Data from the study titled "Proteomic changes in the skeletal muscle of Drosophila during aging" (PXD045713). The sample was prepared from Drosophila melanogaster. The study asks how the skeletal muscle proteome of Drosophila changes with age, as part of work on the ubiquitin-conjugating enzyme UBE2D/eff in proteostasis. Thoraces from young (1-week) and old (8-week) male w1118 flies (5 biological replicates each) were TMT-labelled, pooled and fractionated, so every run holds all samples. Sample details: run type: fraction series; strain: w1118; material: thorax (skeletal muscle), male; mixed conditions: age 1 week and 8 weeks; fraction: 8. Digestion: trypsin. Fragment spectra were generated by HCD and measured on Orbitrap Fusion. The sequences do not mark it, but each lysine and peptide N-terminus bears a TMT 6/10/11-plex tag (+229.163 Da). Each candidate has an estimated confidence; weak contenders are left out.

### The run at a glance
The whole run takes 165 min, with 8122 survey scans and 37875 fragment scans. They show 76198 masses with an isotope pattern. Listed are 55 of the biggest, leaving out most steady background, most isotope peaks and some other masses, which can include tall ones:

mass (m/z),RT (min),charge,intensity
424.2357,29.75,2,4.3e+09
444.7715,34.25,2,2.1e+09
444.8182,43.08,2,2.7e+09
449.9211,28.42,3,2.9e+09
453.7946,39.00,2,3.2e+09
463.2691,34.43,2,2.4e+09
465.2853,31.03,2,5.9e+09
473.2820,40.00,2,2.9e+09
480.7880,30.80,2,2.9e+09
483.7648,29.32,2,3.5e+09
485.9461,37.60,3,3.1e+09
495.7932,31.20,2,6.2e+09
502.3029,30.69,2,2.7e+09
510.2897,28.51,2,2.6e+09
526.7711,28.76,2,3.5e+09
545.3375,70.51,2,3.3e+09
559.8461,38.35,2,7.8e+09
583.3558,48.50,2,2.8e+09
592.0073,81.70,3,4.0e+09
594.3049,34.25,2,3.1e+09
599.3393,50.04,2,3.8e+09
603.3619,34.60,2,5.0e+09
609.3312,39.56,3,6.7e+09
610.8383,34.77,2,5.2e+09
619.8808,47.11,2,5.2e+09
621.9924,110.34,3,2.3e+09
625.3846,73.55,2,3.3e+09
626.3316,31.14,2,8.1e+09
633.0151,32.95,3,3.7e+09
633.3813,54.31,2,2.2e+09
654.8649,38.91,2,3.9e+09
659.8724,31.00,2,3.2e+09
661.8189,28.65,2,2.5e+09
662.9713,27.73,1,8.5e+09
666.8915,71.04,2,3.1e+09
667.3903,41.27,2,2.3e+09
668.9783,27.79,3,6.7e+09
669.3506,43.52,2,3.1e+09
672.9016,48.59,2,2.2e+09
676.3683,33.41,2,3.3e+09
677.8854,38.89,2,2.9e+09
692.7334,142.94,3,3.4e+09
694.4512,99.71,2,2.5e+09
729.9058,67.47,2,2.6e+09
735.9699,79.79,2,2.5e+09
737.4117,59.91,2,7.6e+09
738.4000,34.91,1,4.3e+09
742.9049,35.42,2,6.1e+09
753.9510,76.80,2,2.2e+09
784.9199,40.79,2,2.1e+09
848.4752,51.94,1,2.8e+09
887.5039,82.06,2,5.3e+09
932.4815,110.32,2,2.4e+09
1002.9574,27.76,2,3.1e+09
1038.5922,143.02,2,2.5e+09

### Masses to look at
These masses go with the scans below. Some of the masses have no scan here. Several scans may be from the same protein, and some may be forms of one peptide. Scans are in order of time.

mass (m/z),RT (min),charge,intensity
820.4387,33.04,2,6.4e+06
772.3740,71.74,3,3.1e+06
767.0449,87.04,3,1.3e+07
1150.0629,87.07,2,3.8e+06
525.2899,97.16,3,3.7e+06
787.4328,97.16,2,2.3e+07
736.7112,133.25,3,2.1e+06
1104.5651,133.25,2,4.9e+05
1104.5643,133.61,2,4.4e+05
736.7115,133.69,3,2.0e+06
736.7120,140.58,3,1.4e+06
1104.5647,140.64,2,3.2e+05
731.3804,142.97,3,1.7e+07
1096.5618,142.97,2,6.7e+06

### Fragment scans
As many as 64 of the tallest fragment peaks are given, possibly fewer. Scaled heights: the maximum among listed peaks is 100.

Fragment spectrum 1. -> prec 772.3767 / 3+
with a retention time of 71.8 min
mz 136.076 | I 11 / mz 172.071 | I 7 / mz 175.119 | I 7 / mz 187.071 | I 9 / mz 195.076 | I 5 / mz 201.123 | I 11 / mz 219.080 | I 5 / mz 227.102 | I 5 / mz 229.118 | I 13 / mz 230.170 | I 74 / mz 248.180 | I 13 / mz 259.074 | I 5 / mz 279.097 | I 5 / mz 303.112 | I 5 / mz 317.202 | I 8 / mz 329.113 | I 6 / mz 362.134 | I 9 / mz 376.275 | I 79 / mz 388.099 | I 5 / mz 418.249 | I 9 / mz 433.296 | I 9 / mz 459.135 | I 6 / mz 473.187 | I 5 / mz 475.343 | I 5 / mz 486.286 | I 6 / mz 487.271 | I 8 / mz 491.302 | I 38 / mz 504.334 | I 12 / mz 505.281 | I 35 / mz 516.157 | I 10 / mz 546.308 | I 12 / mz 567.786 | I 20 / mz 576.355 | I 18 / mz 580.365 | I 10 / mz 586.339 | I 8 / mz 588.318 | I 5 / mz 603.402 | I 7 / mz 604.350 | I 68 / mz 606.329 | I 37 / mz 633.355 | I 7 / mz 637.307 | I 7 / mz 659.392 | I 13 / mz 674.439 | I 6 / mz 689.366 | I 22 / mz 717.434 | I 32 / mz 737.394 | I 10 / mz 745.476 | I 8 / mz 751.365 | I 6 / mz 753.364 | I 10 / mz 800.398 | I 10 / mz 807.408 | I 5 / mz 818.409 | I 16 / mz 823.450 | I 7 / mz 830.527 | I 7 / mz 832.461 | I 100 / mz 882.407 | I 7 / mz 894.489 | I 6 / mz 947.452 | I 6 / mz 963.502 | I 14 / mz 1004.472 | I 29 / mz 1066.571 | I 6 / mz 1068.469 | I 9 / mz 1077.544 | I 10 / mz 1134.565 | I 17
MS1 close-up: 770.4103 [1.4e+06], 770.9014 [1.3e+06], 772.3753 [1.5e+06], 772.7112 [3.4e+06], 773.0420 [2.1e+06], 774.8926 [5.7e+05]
Best candidate: STSVLDMNGLGEEM[Oxidation]DDK, probability 0.99
Source protein: Ryanodine receptor (RyR, Q24498)
Ions assigned: internal NG = 172.071 | internal GE = 187.071 | internal LD-CO = 201.123 | internal LD = 229.118 | intact tag = 230.170 | internal MNG = 303.112 | b1 = 317.202 | y1 = 376.275 | b2 = 418.249 | b3-H2O = 487.271 | y2 = 491.302 | b3 = 505.281 | a4 = 576.355 | b4-H2O = 586.339 | y3-H2O = 588.318 | b4 = 604.350 | y3 = 606.329 | y4-CH4SO = 689.366 | b5 = 717.434 | y4 = 753.364 | y5-CH4SO = 818.409 | b6 = 832.461 | y5 = 882.407 | y6-CH4SO = 947.452 | b7 = 963.502 | y7-CH4SO = 1004.472 | y7 = 1068.469 | b8 = 1077.544 | b9 = 1134.565

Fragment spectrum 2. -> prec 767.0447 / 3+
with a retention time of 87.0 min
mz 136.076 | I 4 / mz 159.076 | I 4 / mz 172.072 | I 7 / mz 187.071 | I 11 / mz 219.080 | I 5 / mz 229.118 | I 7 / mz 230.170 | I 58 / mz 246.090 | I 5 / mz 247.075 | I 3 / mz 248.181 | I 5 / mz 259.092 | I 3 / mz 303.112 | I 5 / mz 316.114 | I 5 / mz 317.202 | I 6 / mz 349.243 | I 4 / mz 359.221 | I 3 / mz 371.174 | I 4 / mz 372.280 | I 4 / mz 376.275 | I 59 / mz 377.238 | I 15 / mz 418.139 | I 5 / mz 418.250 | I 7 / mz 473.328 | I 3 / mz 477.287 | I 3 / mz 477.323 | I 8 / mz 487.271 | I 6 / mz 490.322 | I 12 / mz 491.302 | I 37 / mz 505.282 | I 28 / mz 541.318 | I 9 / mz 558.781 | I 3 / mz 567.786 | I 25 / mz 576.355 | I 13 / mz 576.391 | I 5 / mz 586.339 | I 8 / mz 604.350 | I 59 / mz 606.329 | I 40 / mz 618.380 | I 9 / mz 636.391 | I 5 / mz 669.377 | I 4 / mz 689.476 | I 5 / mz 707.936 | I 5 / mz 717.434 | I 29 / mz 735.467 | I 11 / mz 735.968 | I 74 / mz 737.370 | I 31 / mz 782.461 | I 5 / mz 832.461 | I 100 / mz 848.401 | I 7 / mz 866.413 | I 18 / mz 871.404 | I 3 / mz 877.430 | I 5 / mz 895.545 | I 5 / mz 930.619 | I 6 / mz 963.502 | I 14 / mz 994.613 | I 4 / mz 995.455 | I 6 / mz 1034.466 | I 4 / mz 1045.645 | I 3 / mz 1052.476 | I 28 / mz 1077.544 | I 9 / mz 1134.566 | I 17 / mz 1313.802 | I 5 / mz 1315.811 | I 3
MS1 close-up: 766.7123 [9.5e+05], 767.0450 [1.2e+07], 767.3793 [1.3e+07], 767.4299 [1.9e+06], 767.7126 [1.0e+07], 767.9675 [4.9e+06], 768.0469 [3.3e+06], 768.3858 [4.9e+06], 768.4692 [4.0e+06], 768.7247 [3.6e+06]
Against scan 1, the neutral mass is about 16.00 Da lighter. Shared peaks include that scan's b5, b6, b7, b8, b9, y1, y2 and y3. Moved by the same mass: that scan's y4 to 737.370, y5 to 866.413, y7 to 1052.476.
Best candidate: STSVLDMNGLGEEMDDK, probability 0.99
Source protein: Ryanodine receptor (RyR, Q24498)
Ions assigned: internal GE-CO = 159.076 | internal NG = 172.072 | internal GE = 187.071 | internal DM-CO = 219.080 | internal LD = 229.118 | intact tag = 230.170 | internal MN = 246.090 | internal DM = 247.075 | internal EE = 259.092 | internal MNG = 303.112 | internal GEE = 316.114 | b1 = 317.202 | y1 = 376.275 | internal DMNG = 418.139 | b2 = 418.250 | a3 = 477.287 | b3-H2O = 487.271 | y2 = 491.302 | b3 = 505.282 | a4 = 576.355 | b4-H2O = 586.339 | b4 = 604.350 | y3 = 606.329 | b5 = 717.434 | y4 = 737.370 | b6 = 832.461 | y5 = 866.413 | b7 = 963.502 | y6 = 995.455 | y7-H2O = 1034.466 | y7 = 1052.476 | b8 = 1077.544 | b9 = 1134.566
Likely co-fragmented peptide: M[Oxidation]IDQLLVTK (2+), giving y2 = 477.323 | y3 = 576.391 | y4 = 689.476 | y6 = 930.619 | y7 = 1045.645

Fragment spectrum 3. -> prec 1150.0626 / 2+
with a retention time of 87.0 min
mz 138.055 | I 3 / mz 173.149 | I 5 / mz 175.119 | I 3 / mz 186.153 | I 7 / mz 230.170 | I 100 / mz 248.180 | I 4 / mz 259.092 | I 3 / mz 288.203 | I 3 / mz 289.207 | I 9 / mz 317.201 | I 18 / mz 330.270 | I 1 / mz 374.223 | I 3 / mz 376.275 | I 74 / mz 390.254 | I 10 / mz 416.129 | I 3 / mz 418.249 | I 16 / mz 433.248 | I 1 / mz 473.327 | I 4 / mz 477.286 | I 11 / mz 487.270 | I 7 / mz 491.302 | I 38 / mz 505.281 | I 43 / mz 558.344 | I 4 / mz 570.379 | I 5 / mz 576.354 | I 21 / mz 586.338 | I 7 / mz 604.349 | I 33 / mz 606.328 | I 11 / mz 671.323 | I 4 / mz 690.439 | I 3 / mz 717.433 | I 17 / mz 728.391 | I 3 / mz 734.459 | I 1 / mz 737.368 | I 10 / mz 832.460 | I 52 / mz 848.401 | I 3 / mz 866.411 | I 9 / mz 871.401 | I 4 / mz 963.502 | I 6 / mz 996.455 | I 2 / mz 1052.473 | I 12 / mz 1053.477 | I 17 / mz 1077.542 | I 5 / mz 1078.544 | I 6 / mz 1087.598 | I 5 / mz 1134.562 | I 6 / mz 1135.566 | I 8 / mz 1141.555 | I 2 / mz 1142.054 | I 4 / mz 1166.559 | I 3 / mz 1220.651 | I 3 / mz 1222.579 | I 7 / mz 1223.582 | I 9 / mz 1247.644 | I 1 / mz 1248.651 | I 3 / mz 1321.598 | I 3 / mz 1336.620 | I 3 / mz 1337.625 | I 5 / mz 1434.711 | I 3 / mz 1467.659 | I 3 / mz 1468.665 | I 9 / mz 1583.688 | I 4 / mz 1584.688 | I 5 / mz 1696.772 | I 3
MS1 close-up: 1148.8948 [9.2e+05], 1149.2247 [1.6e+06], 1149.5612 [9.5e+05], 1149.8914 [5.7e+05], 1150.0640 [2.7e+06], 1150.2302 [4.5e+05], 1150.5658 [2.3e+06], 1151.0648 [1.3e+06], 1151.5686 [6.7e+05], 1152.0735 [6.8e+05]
The same neutral mass as scan 2, in a different charge state and at about the same time. Shared peaks include scan 2's b8, b9, y1, y2, y3, y4, y5 and y7.
Best candidate: STSVLDMNGLGEEMDDK, probability 0.99
Source protein: Ryanodine receptor (RyR, Q24498)
Ions assigned: intact tag = 230.170 | internal EE = 259.092 | a1 = 289.207 | b1 = 317.201 | y1 = 376.275 | a2 = 390.254 | b2 = 418.249 | a3 = 477.286 | b3-H2O = 487.270 | y2 = 491.302 | b3 = 505.281 | a4 = 576.354 | b4-H2O = 586.338 | b4 = 604.349 | y3 = 606.328 | b5 = 717.433 | y4 = 737.368 | b6 = 832.460 | y5 = 866.411 | b7 = 963.502 | y7 = 1052.473 | b8 = 1077.542 | b8 isotope = 1078.544 | b9 = 1134.562 | precursor-NH3++ = 1141.555 | precursor-NH3++ isotope = 1142.054 | y9 = 1222.579 | y9 isotope = 1223.582 | b10 = 1247.644 | y10 = 1336.620 | y11 = 1467.659

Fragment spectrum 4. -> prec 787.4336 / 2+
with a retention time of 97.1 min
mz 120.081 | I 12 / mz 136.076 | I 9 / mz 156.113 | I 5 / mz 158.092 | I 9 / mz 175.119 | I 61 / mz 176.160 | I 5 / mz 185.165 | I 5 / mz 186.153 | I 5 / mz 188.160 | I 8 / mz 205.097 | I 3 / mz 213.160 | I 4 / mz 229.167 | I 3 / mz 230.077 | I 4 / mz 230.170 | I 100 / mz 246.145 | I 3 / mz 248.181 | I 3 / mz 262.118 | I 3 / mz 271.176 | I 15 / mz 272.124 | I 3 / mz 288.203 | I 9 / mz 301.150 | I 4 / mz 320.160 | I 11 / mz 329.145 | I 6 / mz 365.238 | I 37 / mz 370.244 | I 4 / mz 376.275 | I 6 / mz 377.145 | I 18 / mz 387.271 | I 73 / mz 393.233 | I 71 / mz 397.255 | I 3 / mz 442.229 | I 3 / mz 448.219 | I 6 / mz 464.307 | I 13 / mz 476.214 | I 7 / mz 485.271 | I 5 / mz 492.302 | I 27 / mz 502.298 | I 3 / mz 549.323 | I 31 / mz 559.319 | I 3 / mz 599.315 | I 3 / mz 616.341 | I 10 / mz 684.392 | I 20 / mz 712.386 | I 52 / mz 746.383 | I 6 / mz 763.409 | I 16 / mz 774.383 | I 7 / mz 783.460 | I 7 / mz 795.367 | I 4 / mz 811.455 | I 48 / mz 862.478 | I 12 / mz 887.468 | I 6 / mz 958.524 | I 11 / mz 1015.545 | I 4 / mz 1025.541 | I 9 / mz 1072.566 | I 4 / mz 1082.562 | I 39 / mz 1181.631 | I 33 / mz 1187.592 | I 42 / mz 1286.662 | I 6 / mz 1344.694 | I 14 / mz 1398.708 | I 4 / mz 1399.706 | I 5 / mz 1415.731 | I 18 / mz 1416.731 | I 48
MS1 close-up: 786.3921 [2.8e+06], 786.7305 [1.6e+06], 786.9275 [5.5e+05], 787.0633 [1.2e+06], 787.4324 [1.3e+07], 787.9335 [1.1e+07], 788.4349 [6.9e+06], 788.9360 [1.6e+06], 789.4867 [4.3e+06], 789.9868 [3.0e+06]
Best candidate: YVGYVFGGDVLR, probability 0.99
Source protein: Ryanodine receptor (RyR, Q24498)
Ions assigned: immonium F = 120.081 | immonium Y = 136.076 | y1-NH3 = 158.092 | y1 = 175.119 | internal VL-CO = 185.165 | internal FG = 205.097 | internal VL = 213.160 | internal GGD = 230.077 | intact tag = 230.170 | internal FGG = 262.118 | y2-NH3 = 271.176 | internal GDV = 272.124 | y2 = 288.203 | internal VGY = 320.160 | internal GGDV = 329.145 | a1 = 365.238 | y3-NH3 = 370.244 | internal FGGD = 377.145 | y3 = 387.271 | b1 = 393.233 | a2 = 464.307 | y4-NH3 = 485.271 | b2 = 492.302 | y4 = 502.298 | b3 = 549.323 | y5 = 559.319 | y6-NH3 = 599.315 | y6 = 616.341 | a4 = 684.392 | b4 = 712.386 | y7-NH3 = 746.383 | y7 = 763.409 | a5 = 783.460 | b5 = 811.455 | y8 = 862.478 | b6 = 958.524 | b7 = 1015.545 | y9 = 1025.541 | b8 = 1072.566 | y10 = 1082.562 | y11 = 1181.631 | b9 = 1187.592 | b10 = 1286.662

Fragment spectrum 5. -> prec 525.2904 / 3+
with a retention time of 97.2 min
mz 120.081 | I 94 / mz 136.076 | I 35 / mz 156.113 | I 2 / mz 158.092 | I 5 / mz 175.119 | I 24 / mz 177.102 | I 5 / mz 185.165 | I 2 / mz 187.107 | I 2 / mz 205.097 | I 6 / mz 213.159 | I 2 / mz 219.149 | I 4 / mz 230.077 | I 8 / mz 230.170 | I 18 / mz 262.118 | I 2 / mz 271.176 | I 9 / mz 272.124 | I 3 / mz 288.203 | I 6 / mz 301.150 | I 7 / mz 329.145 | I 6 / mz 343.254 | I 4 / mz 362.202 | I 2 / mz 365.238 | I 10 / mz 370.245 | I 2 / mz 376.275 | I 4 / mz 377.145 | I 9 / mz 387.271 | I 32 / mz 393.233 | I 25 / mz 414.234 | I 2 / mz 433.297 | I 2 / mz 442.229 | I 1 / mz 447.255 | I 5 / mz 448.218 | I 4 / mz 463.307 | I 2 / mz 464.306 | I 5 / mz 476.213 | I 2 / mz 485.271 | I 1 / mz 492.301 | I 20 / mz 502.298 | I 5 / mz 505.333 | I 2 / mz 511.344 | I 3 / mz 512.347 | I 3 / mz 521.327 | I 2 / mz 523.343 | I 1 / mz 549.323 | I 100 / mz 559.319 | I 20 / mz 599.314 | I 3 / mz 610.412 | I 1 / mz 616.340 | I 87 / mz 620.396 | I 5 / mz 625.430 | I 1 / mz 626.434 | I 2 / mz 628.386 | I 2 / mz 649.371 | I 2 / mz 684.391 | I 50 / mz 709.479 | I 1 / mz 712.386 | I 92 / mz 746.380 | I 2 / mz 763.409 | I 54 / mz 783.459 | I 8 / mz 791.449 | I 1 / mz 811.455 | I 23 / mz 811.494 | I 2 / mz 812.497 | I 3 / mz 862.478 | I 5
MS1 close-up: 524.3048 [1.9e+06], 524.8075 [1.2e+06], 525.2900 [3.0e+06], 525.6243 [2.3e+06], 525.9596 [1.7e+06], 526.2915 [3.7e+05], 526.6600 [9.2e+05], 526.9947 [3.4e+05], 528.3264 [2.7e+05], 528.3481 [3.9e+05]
Same neutral mass as scan 4, at another charge and at about the same time. Shared peaks include scan 4's y1, y2, y3, y4, y5, y6, y7 and y8.
Best candidate: YVGYVFGGDVLR, probability 0.99
Source protein: Ryanodine receptor (RyR, Q24498)
Ions assigned: immonium F = 120.081 | immonium Y = 136.076 | y1-NH3 = 158.092 | y1 = 175.119 | internal FG-CO = 177.102 | internal VL-CO = 185.165 | internal FG = 205.097 | internal VL = 213.159 | internal GGD = 230.077 | intact tag = 230.170 | internal FGG = 262.118 | y2-NH3 = 271.176 | internal GDV = 272.124 | y2 = 288.203 | internal GGDV = 329.145 | a1 = 365.238 | y3-NH3 = 370.245 | internal FGGD = 377.145 | y3 = 387.271 | b1 = 393.233 | a2 = 464.306 | y4-NH3 = 485.271 | b2 = 492.301 | y4 = 502.298 | a3 = 521.327 | b3 = 549.323 | y5 = 559.319 | y6-NH3 = 599.314 | y6 = 616.340 | a4 = 684.391 | b4 = 712.386 | y7-NH3 = 746.380 | y7 = 763.409 | a5 = 783.459 | b5 = 811.455 | y8 = 862.478

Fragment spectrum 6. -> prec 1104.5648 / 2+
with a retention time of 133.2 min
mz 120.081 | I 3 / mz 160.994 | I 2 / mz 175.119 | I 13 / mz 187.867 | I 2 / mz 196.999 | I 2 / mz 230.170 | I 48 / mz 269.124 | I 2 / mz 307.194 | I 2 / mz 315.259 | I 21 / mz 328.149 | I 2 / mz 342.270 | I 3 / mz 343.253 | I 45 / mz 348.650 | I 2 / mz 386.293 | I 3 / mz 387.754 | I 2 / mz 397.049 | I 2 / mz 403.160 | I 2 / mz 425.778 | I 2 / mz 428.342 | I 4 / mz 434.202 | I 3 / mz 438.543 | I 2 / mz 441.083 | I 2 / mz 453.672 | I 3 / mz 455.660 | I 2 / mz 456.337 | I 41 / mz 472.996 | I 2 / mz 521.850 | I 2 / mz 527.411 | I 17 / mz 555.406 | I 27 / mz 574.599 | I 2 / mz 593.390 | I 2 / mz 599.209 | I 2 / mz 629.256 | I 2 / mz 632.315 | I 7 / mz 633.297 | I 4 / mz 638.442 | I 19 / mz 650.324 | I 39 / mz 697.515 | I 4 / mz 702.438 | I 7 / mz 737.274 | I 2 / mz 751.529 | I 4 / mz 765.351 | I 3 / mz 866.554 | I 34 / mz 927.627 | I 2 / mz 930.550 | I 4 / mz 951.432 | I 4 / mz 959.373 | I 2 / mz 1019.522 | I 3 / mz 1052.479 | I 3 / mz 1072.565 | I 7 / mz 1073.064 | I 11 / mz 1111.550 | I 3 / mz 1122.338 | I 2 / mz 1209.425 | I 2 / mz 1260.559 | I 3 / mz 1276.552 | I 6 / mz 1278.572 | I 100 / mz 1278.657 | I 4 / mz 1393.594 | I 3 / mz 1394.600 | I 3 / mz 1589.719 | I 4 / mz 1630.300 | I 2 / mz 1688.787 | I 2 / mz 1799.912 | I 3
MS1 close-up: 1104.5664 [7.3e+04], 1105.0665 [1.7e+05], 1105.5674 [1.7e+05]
Best candidate: LLVM[Oxidation]IDPETWDQAFER, probability 0.99
Source protein: Ryanodine receptor (RyR, Q24498)
Ions assigned: immonium F = 120.081 | y1 = 175.119 | intact tag = 230.170 | a1 = 315.259 | internal PET = 328.149 | b1 = 343.253 | internal TWD = 403.160 | a2 = 428.342 | y3-NH3 = 434.202 | b2 = 456.337 | a3 = 527.411 | b3 = 555.406 | internal PETWD = 629.256 | y5-H2O = 632.315 | y5-NH3 = 633.297 | b4-CH4SO = 638.442 | y5 = 650.324 | b4 = 702.438 | b5-CH4SO = 751.529 | y6 = 765.351 | b6-CH4SO = 866.554 | b6 = 930.550 | y7 = 951.432 | y8 = 1052.479 | precursor-CH4SO++ = 1072.565 | precursor-CH4SO++ isotope = 1073.064 | y10-H2O = 1260.559 | y10 = 1278.572 | y11 = 1393.594 | y11 isotope = 1394.600 | y13-CH4SO = 1589.719 | y14-CH4SO = 1688.787

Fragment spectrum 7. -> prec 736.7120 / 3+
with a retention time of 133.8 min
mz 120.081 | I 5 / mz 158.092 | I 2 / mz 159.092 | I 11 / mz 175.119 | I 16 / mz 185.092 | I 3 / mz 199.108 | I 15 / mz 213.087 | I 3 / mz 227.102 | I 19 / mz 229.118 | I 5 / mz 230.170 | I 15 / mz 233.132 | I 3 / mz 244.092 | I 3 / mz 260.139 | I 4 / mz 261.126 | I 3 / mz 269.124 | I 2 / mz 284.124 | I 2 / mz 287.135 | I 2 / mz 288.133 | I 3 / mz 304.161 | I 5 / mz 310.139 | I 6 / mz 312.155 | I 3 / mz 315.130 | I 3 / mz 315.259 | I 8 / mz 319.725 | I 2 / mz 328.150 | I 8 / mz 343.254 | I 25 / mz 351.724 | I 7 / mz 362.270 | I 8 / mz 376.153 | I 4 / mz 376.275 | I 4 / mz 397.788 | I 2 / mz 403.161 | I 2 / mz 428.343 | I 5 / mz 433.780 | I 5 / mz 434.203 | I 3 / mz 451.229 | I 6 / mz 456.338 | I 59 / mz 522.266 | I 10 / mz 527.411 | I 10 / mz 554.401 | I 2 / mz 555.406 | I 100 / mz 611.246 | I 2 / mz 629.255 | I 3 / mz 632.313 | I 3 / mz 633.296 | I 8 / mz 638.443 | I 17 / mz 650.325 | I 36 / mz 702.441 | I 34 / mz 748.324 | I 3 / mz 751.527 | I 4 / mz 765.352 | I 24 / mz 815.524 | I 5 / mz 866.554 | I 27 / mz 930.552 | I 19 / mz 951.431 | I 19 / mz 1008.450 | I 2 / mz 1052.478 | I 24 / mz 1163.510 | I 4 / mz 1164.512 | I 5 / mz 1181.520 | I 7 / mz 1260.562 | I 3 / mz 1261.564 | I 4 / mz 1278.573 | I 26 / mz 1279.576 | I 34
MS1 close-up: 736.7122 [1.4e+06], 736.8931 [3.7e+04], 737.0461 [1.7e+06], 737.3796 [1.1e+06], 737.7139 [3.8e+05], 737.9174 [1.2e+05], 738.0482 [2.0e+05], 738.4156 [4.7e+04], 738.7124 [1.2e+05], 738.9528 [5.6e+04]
The same neutral mass as scan 6, in a different charge state. Shared peaks include scan 6's b4, b6, y1, y5, y6, y7, y8 and y10.
Best candidate: LLVM[Oxidation]IDPETWDQAFER, probability 0.99
Source protein: Ryanodine receptor (RyR, Q24498)
Ions assigned: immonium F = 120.081 | y1-NH3 = 158.092 | immonium W = 159.092 | y1 = 175.119 | internal DP-CO = 185.092 | internal PE-CO = 199.108 | internal DP = 213.087 | internal PE = 227.102 | internal ID = 229.118 | intact tag = 230.170 | internal M[Oxidation]I-CO = 233.132 | internal DQ = 244.092 | internal TW-CO = 260.139 | internal M[Oxidation]I = 261.126 | y2-NH3 = 287.135 | internal TW = 288.133 | y2 = 304.161 | internal PET-H2O = 310.139 | internal DQA = 315.130 | a1 = 315.259 | internal PET = 328.150 | b1 = 343.254 | internal M[Oxidation]ID = 376.153 | internal TWD = 403.161 | a2 = 428.343 | y3-NH3 = 434.203 | y3 = 451.229 | b2 = 456.338 | y4 = 522.266 | a3 = 527.411 | b3 = 555.406 | internal PETWD = 629.255 | y5-H2O = 632.313 | y5-NH3 = 633.296 | b4-CH4SO = 638.443 | y5 = 650.325 | b4 = 702.441 | y6-NH3 = 748.324 | b5-CH4SO = 751.527 | y6 = 765.352 | b5 = 815.524 | b6-CH4SO = 866.554 | b6 = 930.552 | y7 = 951.431 | y8 = 1052.478 | y9-H2O = 1163.510 | y9-H2O isotope = 1164.512 | y9 = 1181.520 | y10-H2O = 1260.562 | y10-H2O isotope = 1261.564 | y10 = 1278.573 | y10 isotope = 1279.576

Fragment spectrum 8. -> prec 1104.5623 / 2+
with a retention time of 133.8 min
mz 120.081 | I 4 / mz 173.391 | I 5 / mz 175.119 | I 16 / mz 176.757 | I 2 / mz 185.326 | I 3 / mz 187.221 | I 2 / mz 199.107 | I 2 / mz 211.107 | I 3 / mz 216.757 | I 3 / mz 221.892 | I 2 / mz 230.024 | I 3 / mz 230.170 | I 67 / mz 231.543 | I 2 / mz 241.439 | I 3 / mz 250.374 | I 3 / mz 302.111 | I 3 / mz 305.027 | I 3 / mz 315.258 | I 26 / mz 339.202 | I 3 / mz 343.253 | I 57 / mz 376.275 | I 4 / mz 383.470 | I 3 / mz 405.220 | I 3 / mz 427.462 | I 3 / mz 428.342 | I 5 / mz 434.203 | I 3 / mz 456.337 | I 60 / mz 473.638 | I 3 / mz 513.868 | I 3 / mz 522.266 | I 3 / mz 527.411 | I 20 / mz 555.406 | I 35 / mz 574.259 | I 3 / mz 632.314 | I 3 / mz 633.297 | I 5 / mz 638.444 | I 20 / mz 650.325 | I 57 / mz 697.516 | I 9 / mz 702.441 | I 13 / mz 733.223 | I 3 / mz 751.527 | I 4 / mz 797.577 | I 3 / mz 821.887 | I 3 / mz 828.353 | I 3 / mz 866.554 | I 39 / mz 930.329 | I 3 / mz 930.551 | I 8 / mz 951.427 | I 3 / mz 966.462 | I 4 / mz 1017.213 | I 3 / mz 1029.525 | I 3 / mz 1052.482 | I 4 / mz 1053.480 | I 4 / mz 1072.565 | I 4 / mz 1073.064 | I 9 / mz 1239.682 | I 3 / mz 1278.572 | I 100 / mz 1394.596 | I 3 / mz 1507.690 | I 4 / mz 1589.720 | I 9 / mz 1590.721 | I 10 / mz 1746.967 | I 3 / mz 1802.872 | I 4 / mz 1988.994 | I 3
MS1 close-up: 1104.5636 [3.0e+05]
Same neutral mass as scan 7, at another charge and at about the same time. Shared peaks include scan 7's b4, b6, y1, y4, y5, y7, y8 and y10.
Best candidate: LLVM[Oxidation]IDPETWDQAFER, probability 0.99
Source protein: Ryanodine receptor (RyR, Q24498)
Ions assigned: immonium F = 120.081 | y1 = 175.119 | intact tag = 230.170 | internal WD = 302.111 | a1 = 315.258 | b1 = 343.253 | a2 = 428.342 | y3-NH3 = 434.203 | b2 = 456.337 | y4 = 522.266 | a3 = 527.411 | b3 = 555.406 | y5-H2O = 632.314 | y5-NH3 = 633.297 | b4-CH4SO = 638.444 | y5 = 650.325 | b4 = 702.441 | b5-CH4SO = 751.527 | b6-CH4SO = 866.554 | b6 = 930.551 | y7 = 951.427 | y8 = 1052.482 | y8 isotope = 1053.480 | precursor-CH4SO++ = 1072.565 | precursor-CH4SO++ isotope = 1073.064 | b9-H2O = 1239.682 | y10 = 1278.572 | y13-CH4SO = 1589.720 | y13-CH4SO isotope = 1590.721

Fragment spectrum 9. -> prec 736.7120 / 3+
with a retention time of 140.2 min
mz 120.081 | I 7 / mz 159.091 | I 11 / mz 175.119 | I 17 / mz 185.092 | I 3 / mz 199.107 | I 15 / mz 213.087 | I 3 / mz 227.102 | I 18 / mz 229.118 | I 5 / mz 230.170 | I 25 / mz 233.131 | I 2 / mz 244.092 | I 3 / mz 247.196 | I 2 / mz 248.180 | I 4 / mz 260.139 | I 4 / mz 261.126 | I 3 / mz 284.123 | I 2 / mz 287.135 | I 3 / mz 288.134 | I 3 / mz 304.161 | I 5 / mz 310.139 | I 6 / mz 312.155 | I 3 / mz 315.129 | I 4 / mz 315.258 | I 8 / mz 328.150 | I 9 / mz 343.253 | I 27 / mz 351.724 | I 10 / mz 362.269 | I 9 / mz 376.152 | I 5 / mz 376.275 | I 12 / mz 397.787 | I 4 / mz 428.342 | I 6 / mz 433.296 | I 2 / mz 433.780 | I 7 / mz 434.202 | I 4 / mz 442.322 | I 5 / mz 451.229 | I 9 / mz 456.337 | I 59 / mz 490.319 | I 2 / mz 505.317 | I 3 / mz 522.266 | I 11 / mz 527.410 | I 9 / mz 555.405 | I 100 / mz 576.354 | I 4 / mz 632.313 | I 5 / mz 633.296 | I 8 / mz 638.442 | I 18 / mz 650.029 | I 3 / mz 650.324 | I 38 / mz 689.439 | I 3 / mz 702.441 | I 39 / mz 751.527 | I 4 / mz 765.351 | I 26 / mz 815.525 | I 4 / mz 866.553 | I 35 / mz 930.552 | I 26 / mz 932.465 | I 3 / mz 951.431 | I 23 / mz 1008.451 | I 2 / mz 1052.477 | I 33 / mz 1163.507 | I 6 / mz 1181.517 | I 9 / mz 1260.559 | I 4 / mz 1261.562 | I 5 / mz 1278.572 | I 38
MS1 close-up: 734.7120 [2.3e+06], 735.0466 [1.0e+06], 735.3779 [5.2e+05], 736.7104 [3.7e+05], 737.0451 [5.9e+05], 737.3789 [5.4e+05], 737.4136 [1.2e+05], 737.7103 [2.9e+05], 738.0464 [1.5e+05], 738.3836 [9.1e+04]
Same precursor as scan 7, but 6 min later. Shared peaks include that scan's y3, y4, y5, y6, y7, y8, y9 and y10.
Best candidate: LLVM[Oxidation]IDPETWDQAFER, probability 0.99
Source protein: Ryanodine receptor (RyR, Q24498)
Ions assigned: immonium F = 120.081 | immonium W = 159.091 | y1 = 175.119 | internal DP-CO = 185.092 | internal PE-CO = 199.107 | internal DP = 213.087 | internal PE = 227.102 | internal ID = 229.118 | intact tag = 230.170 | internal M[Oxidation]I-CO = 233.131 | internal DQ = 244.092 | internal TW-CO = 260.139 | internal M[Oxidation]I = 261.126 | y2-NH3 = 287.135 | internal TW = 288.134 | y2 = 304.161 | internal PET-H2O = 310.139 | internal DQA = 315.129 | a1 = 315.258 | internal PET = 328.150 | b1 = 343.253 | internal M[Oxidation]ID = 376.152 | a2 = 428.342 | y3-NH3 = 434.202 | y3 = 451.229 | b2 = 456.337 | y4 = 522.266 | a3 = 527.410 | b3 = 555.405 | y5-H2O = 632.313 | y5-NH3 = 633.296 | b4-CH4SO = 638.442 | y5 = 650.324 | b4 = 702.441 | b5-CH4SO = 751.527 | y6 = 765.351 | b5 = 815.525 | b6-CH4SO = 866.553 | b6 = 930.552 | y7 = 951.431 | y8 = 1052.477 | y9-H2O = 1163.507 | y9 = 1181.517 | y10-H2O = 1260.559 | y10-H2O isotope = 1261.562 | y10 = 1278.572

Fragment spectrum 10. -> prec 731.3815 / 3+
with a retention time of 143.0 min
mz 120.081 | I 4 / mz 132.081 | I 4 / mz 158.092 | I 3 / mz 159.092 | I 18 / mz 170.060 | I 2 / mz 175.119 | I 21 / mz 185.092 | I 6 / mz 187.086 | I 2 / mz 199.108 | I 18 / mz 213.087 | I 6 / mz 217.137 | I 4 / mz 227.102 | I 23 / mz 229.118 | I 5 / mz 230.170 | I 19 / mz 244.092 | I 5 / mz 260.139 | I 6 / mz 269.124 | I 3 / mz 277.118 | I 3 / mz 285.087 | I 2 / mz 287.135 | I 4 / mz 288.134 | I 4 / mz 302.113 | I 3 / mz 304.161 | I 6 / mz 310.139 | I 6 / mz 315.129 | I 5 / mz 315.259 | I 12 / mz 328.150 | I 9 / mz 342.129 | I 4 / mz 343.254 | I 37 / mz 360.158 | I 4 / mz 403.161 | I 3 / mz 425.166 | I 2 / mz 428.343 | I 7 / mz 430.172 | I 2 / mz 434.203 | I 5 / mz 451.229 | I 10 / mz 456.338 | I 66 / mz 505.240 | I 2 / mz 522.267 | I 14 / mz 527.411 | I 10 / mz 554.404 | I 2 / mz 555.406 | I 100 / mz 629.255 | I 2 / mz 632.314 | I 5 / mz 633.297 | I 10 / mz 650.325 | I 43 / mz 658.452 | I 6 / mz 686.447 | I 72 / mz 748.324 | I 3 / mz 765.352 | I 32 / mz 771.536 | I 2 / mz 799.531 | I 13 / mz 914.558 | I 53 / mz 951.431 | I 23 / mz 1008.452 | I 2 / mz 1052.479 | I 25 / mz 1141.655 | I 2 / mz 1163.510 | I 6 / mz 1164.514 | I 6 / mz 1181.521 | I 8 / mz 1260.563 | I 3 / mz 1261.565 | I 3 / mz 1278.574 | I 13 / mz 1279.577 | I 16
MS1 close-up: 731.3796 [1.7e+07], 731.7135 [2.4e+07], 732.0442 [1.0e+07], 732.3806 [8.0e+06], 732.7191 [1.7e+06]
Compared with scan 8, the neutral mass is about 15.99 Da lighter. The peaks in common include that scan's b2, b3, y1, y4, y5, y7, y8 and y10. Moved by the same mass: scan 8's b4 to 686.447, b6 to 914.558.
Best candidate: LLVMIDPETWDQAFER, probability 0.99
Source protein: Ryanodine receptor (RyR, Q24498)
Ions assigned: immonium F = 120.081 | y1-NH3 = 158.092 | immonium W = 159.092 | y1 = 175.119 | internal DP-CO = 185.092 | internal PE-CO = 199.108 | internal DP = 213.087 | internal PE = 227.102 | internal ID = 229.118 | intact tag = 230.170 | internal DQ = 244.092 | internal TW-CO = 260.139 | internal FE = 277.118 | y2-NH3 = 287.135 | internal TW = 288.134 | internal WD = 302.113 | y2 = 304.161 | internal PET-H2O = 310.139 | internal DQA = 315.129 | a1 = 315.259 | internal PET = 328.150 | internal DPE = 342.129 | b1 = 343.254 | internal MID = 360.158 | internal TWD = 403.161 | a2 = 428.343 | internal WDQ = 430.172 | y3-NH3 = 434.203 | y3 = 451.229 | b2 = 456.338 | y4-NH3 = 505.240 | y4 = 522.267 | a3 = 527.411 | b3 = 555.406 | internal PETWD = 629.255 | y5-H2O = 632.314 | y5-NH3 = 633.297 | y5 = 650.325 | a4 = 658.452 | b4 = 686.447 | y6-NH3 = 748.324 | y6 = 765.352 | a5 = 771.536 | b5 = 799.531 | b6 = 914.558 | y7 = 951.431 | y8 = 1052.479 | y9-H2O = 1163.510 | y9-H2O isotope = 1164.514 | y9 = 1181.521 | y10-H2O = 1260.563 | y10-H2O isotope = 1261.565 | y10 = 1278.574 | y10 isotope = 1279.577

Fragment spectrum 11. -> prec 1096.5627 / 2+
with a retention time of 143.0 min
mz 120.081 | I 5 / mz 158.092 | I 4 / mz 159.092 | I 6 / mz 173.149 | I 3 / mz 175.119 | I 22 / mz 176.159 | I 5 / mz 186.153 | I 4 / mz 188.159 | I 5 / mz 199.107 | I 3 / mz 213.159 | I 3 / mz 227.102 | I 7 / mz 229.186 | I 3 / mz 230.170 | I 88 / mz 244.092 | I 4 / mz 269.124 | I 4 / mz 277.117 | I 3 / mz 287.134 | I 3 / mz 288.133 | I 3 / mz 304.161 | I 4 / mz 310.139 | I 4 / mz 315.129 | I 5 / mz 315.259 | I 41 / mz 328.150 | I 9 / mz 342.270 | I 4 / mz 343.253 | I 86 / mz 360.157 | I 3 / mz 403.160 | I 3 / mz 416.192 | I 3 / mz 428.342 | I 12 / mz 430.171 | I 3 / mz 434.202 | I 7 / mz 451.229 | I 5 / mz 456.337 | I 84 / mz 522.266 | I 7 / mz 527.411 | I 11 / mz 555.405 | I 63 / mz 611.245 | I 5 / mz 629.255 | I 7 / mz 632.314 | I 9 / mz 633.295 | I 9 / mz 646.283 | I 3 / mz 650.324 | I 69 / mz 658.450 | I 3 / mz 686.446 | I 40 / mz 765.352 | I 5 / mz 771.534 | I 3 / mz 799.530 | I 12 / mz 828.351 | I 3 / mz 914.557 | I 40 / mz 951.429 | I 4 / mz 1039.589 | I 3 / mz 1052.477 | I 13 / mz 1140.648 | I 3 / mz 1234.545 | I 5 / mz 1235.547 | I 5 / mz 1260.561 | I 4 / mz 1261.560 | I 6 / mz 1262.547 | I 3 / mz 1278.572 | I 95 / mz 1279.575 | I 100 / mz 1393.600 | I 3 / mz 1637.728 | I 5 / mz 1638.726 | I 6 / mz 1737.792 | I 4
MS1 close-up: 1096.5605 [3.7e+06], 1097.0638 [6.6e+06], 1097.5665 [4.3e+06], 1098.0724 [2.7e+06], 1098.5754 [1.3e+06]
Same neutral mass as scan 10, at another charge and at about the same time. Shared peaks include scan 10's y2, y3, y4, y5, y6, y7, y8 and y10.
Best candidate: LLVMIDPETWDQAFER, probability 0.99
Source protein: Ryanodine receptor (RyR, Q24498)
Ions assigned: immonium F = 120.081 | y1-NH3 = 158.092 | immonium W = 159.092 | y1 = 175.119 | internal PE-CO = 199.107 | internal LV = 213.159 | internal PE = 227.102 | intact tag = 230.170 | internal DQ = 244.092 | internal FE = 277.117 | y2-NH3 = 287.134 | internal TW = 288.133 | y2 = 304.161 | internal PET-H2O = 310.139 | internal DQA = 315.129 | a1 = 315.259 | internal PET = 328.150 | b1 = 343.253 | internal MID = 360.157 | internal TWD = 403.160 | a2 = 428.342 | internal WDQ = 430.171 | y3-NH3 = 434.202 | y3 = 451.229 | b2 = 456.337 | y4 = 522.266 | a3 = 527.411 | b3 = 555.405 | internal PETWD = 629.255 | y5-H2O = 632.314 | y5-NH3 = 633.295 | y5 = 650.324 | a4 = 658.450 | b4 = 686.446 | y6 = 765.352 | a5 = 771.534 | b5 = 799.530 | b6 = 914.557 | y7 = 951.429 | y8 = 1052.477 | b8 = 1140.648 | y10-H2O = 1260.561 | y10-H2O isotope = 1261.560 | y10 = 1278.572 | y10 isotope = 1279.575 | y11 = 1393.600 | y13 = 1637.728 | y13 isotope = 1638.726

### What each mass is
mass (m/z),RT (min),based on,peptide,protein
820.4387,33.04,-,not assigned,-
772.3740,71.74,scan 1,STSVLDMNGLGEEM[Oxidation]DDK,RyR
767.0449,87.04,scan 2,STSVLDMNGLGEEMDDK,RyR
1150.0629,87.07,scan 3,STSVLDMNGLGEEMDDK,RyR
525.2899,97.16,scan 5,YVGYVFGGDVLR,RyR
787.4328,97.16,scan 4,YVGYVFGGDVLR,RyR
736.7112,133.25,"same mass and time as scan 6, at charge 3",LLVM[Oxidation]IDPETWDQAFER,RyR
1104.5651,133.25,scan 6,LLVM[Oxidation]IDPETWDQAFER,RyR
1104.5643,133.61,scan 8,LLVM[Oxidation]IDPETWDQAFER,RyR
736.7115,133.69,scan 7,LLVM[Oxidation]IDPETWDQAFER,RyR
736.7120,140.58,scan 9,LLVM[Oxidation]IDPETWDQAFER,RyR
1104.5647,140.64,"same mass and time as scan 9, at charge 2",LLVM[Oxidation]IDPETWDQAFER,RyR
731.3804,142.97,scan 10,LLVMIDPETWDQAFER,RyR
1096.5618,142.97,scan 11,LLVMIDPETWDQAFER,RyR

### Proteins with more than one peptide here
- Scans 1, 2, 3, 4, 5, 6, 7, 8, 9, 10 and 11: 3 peptides of Ryanodine receptor (RyR, Q24498). These scans cover residues 209-220, 1412-1428 and 1963-1978 of its 5127 residues.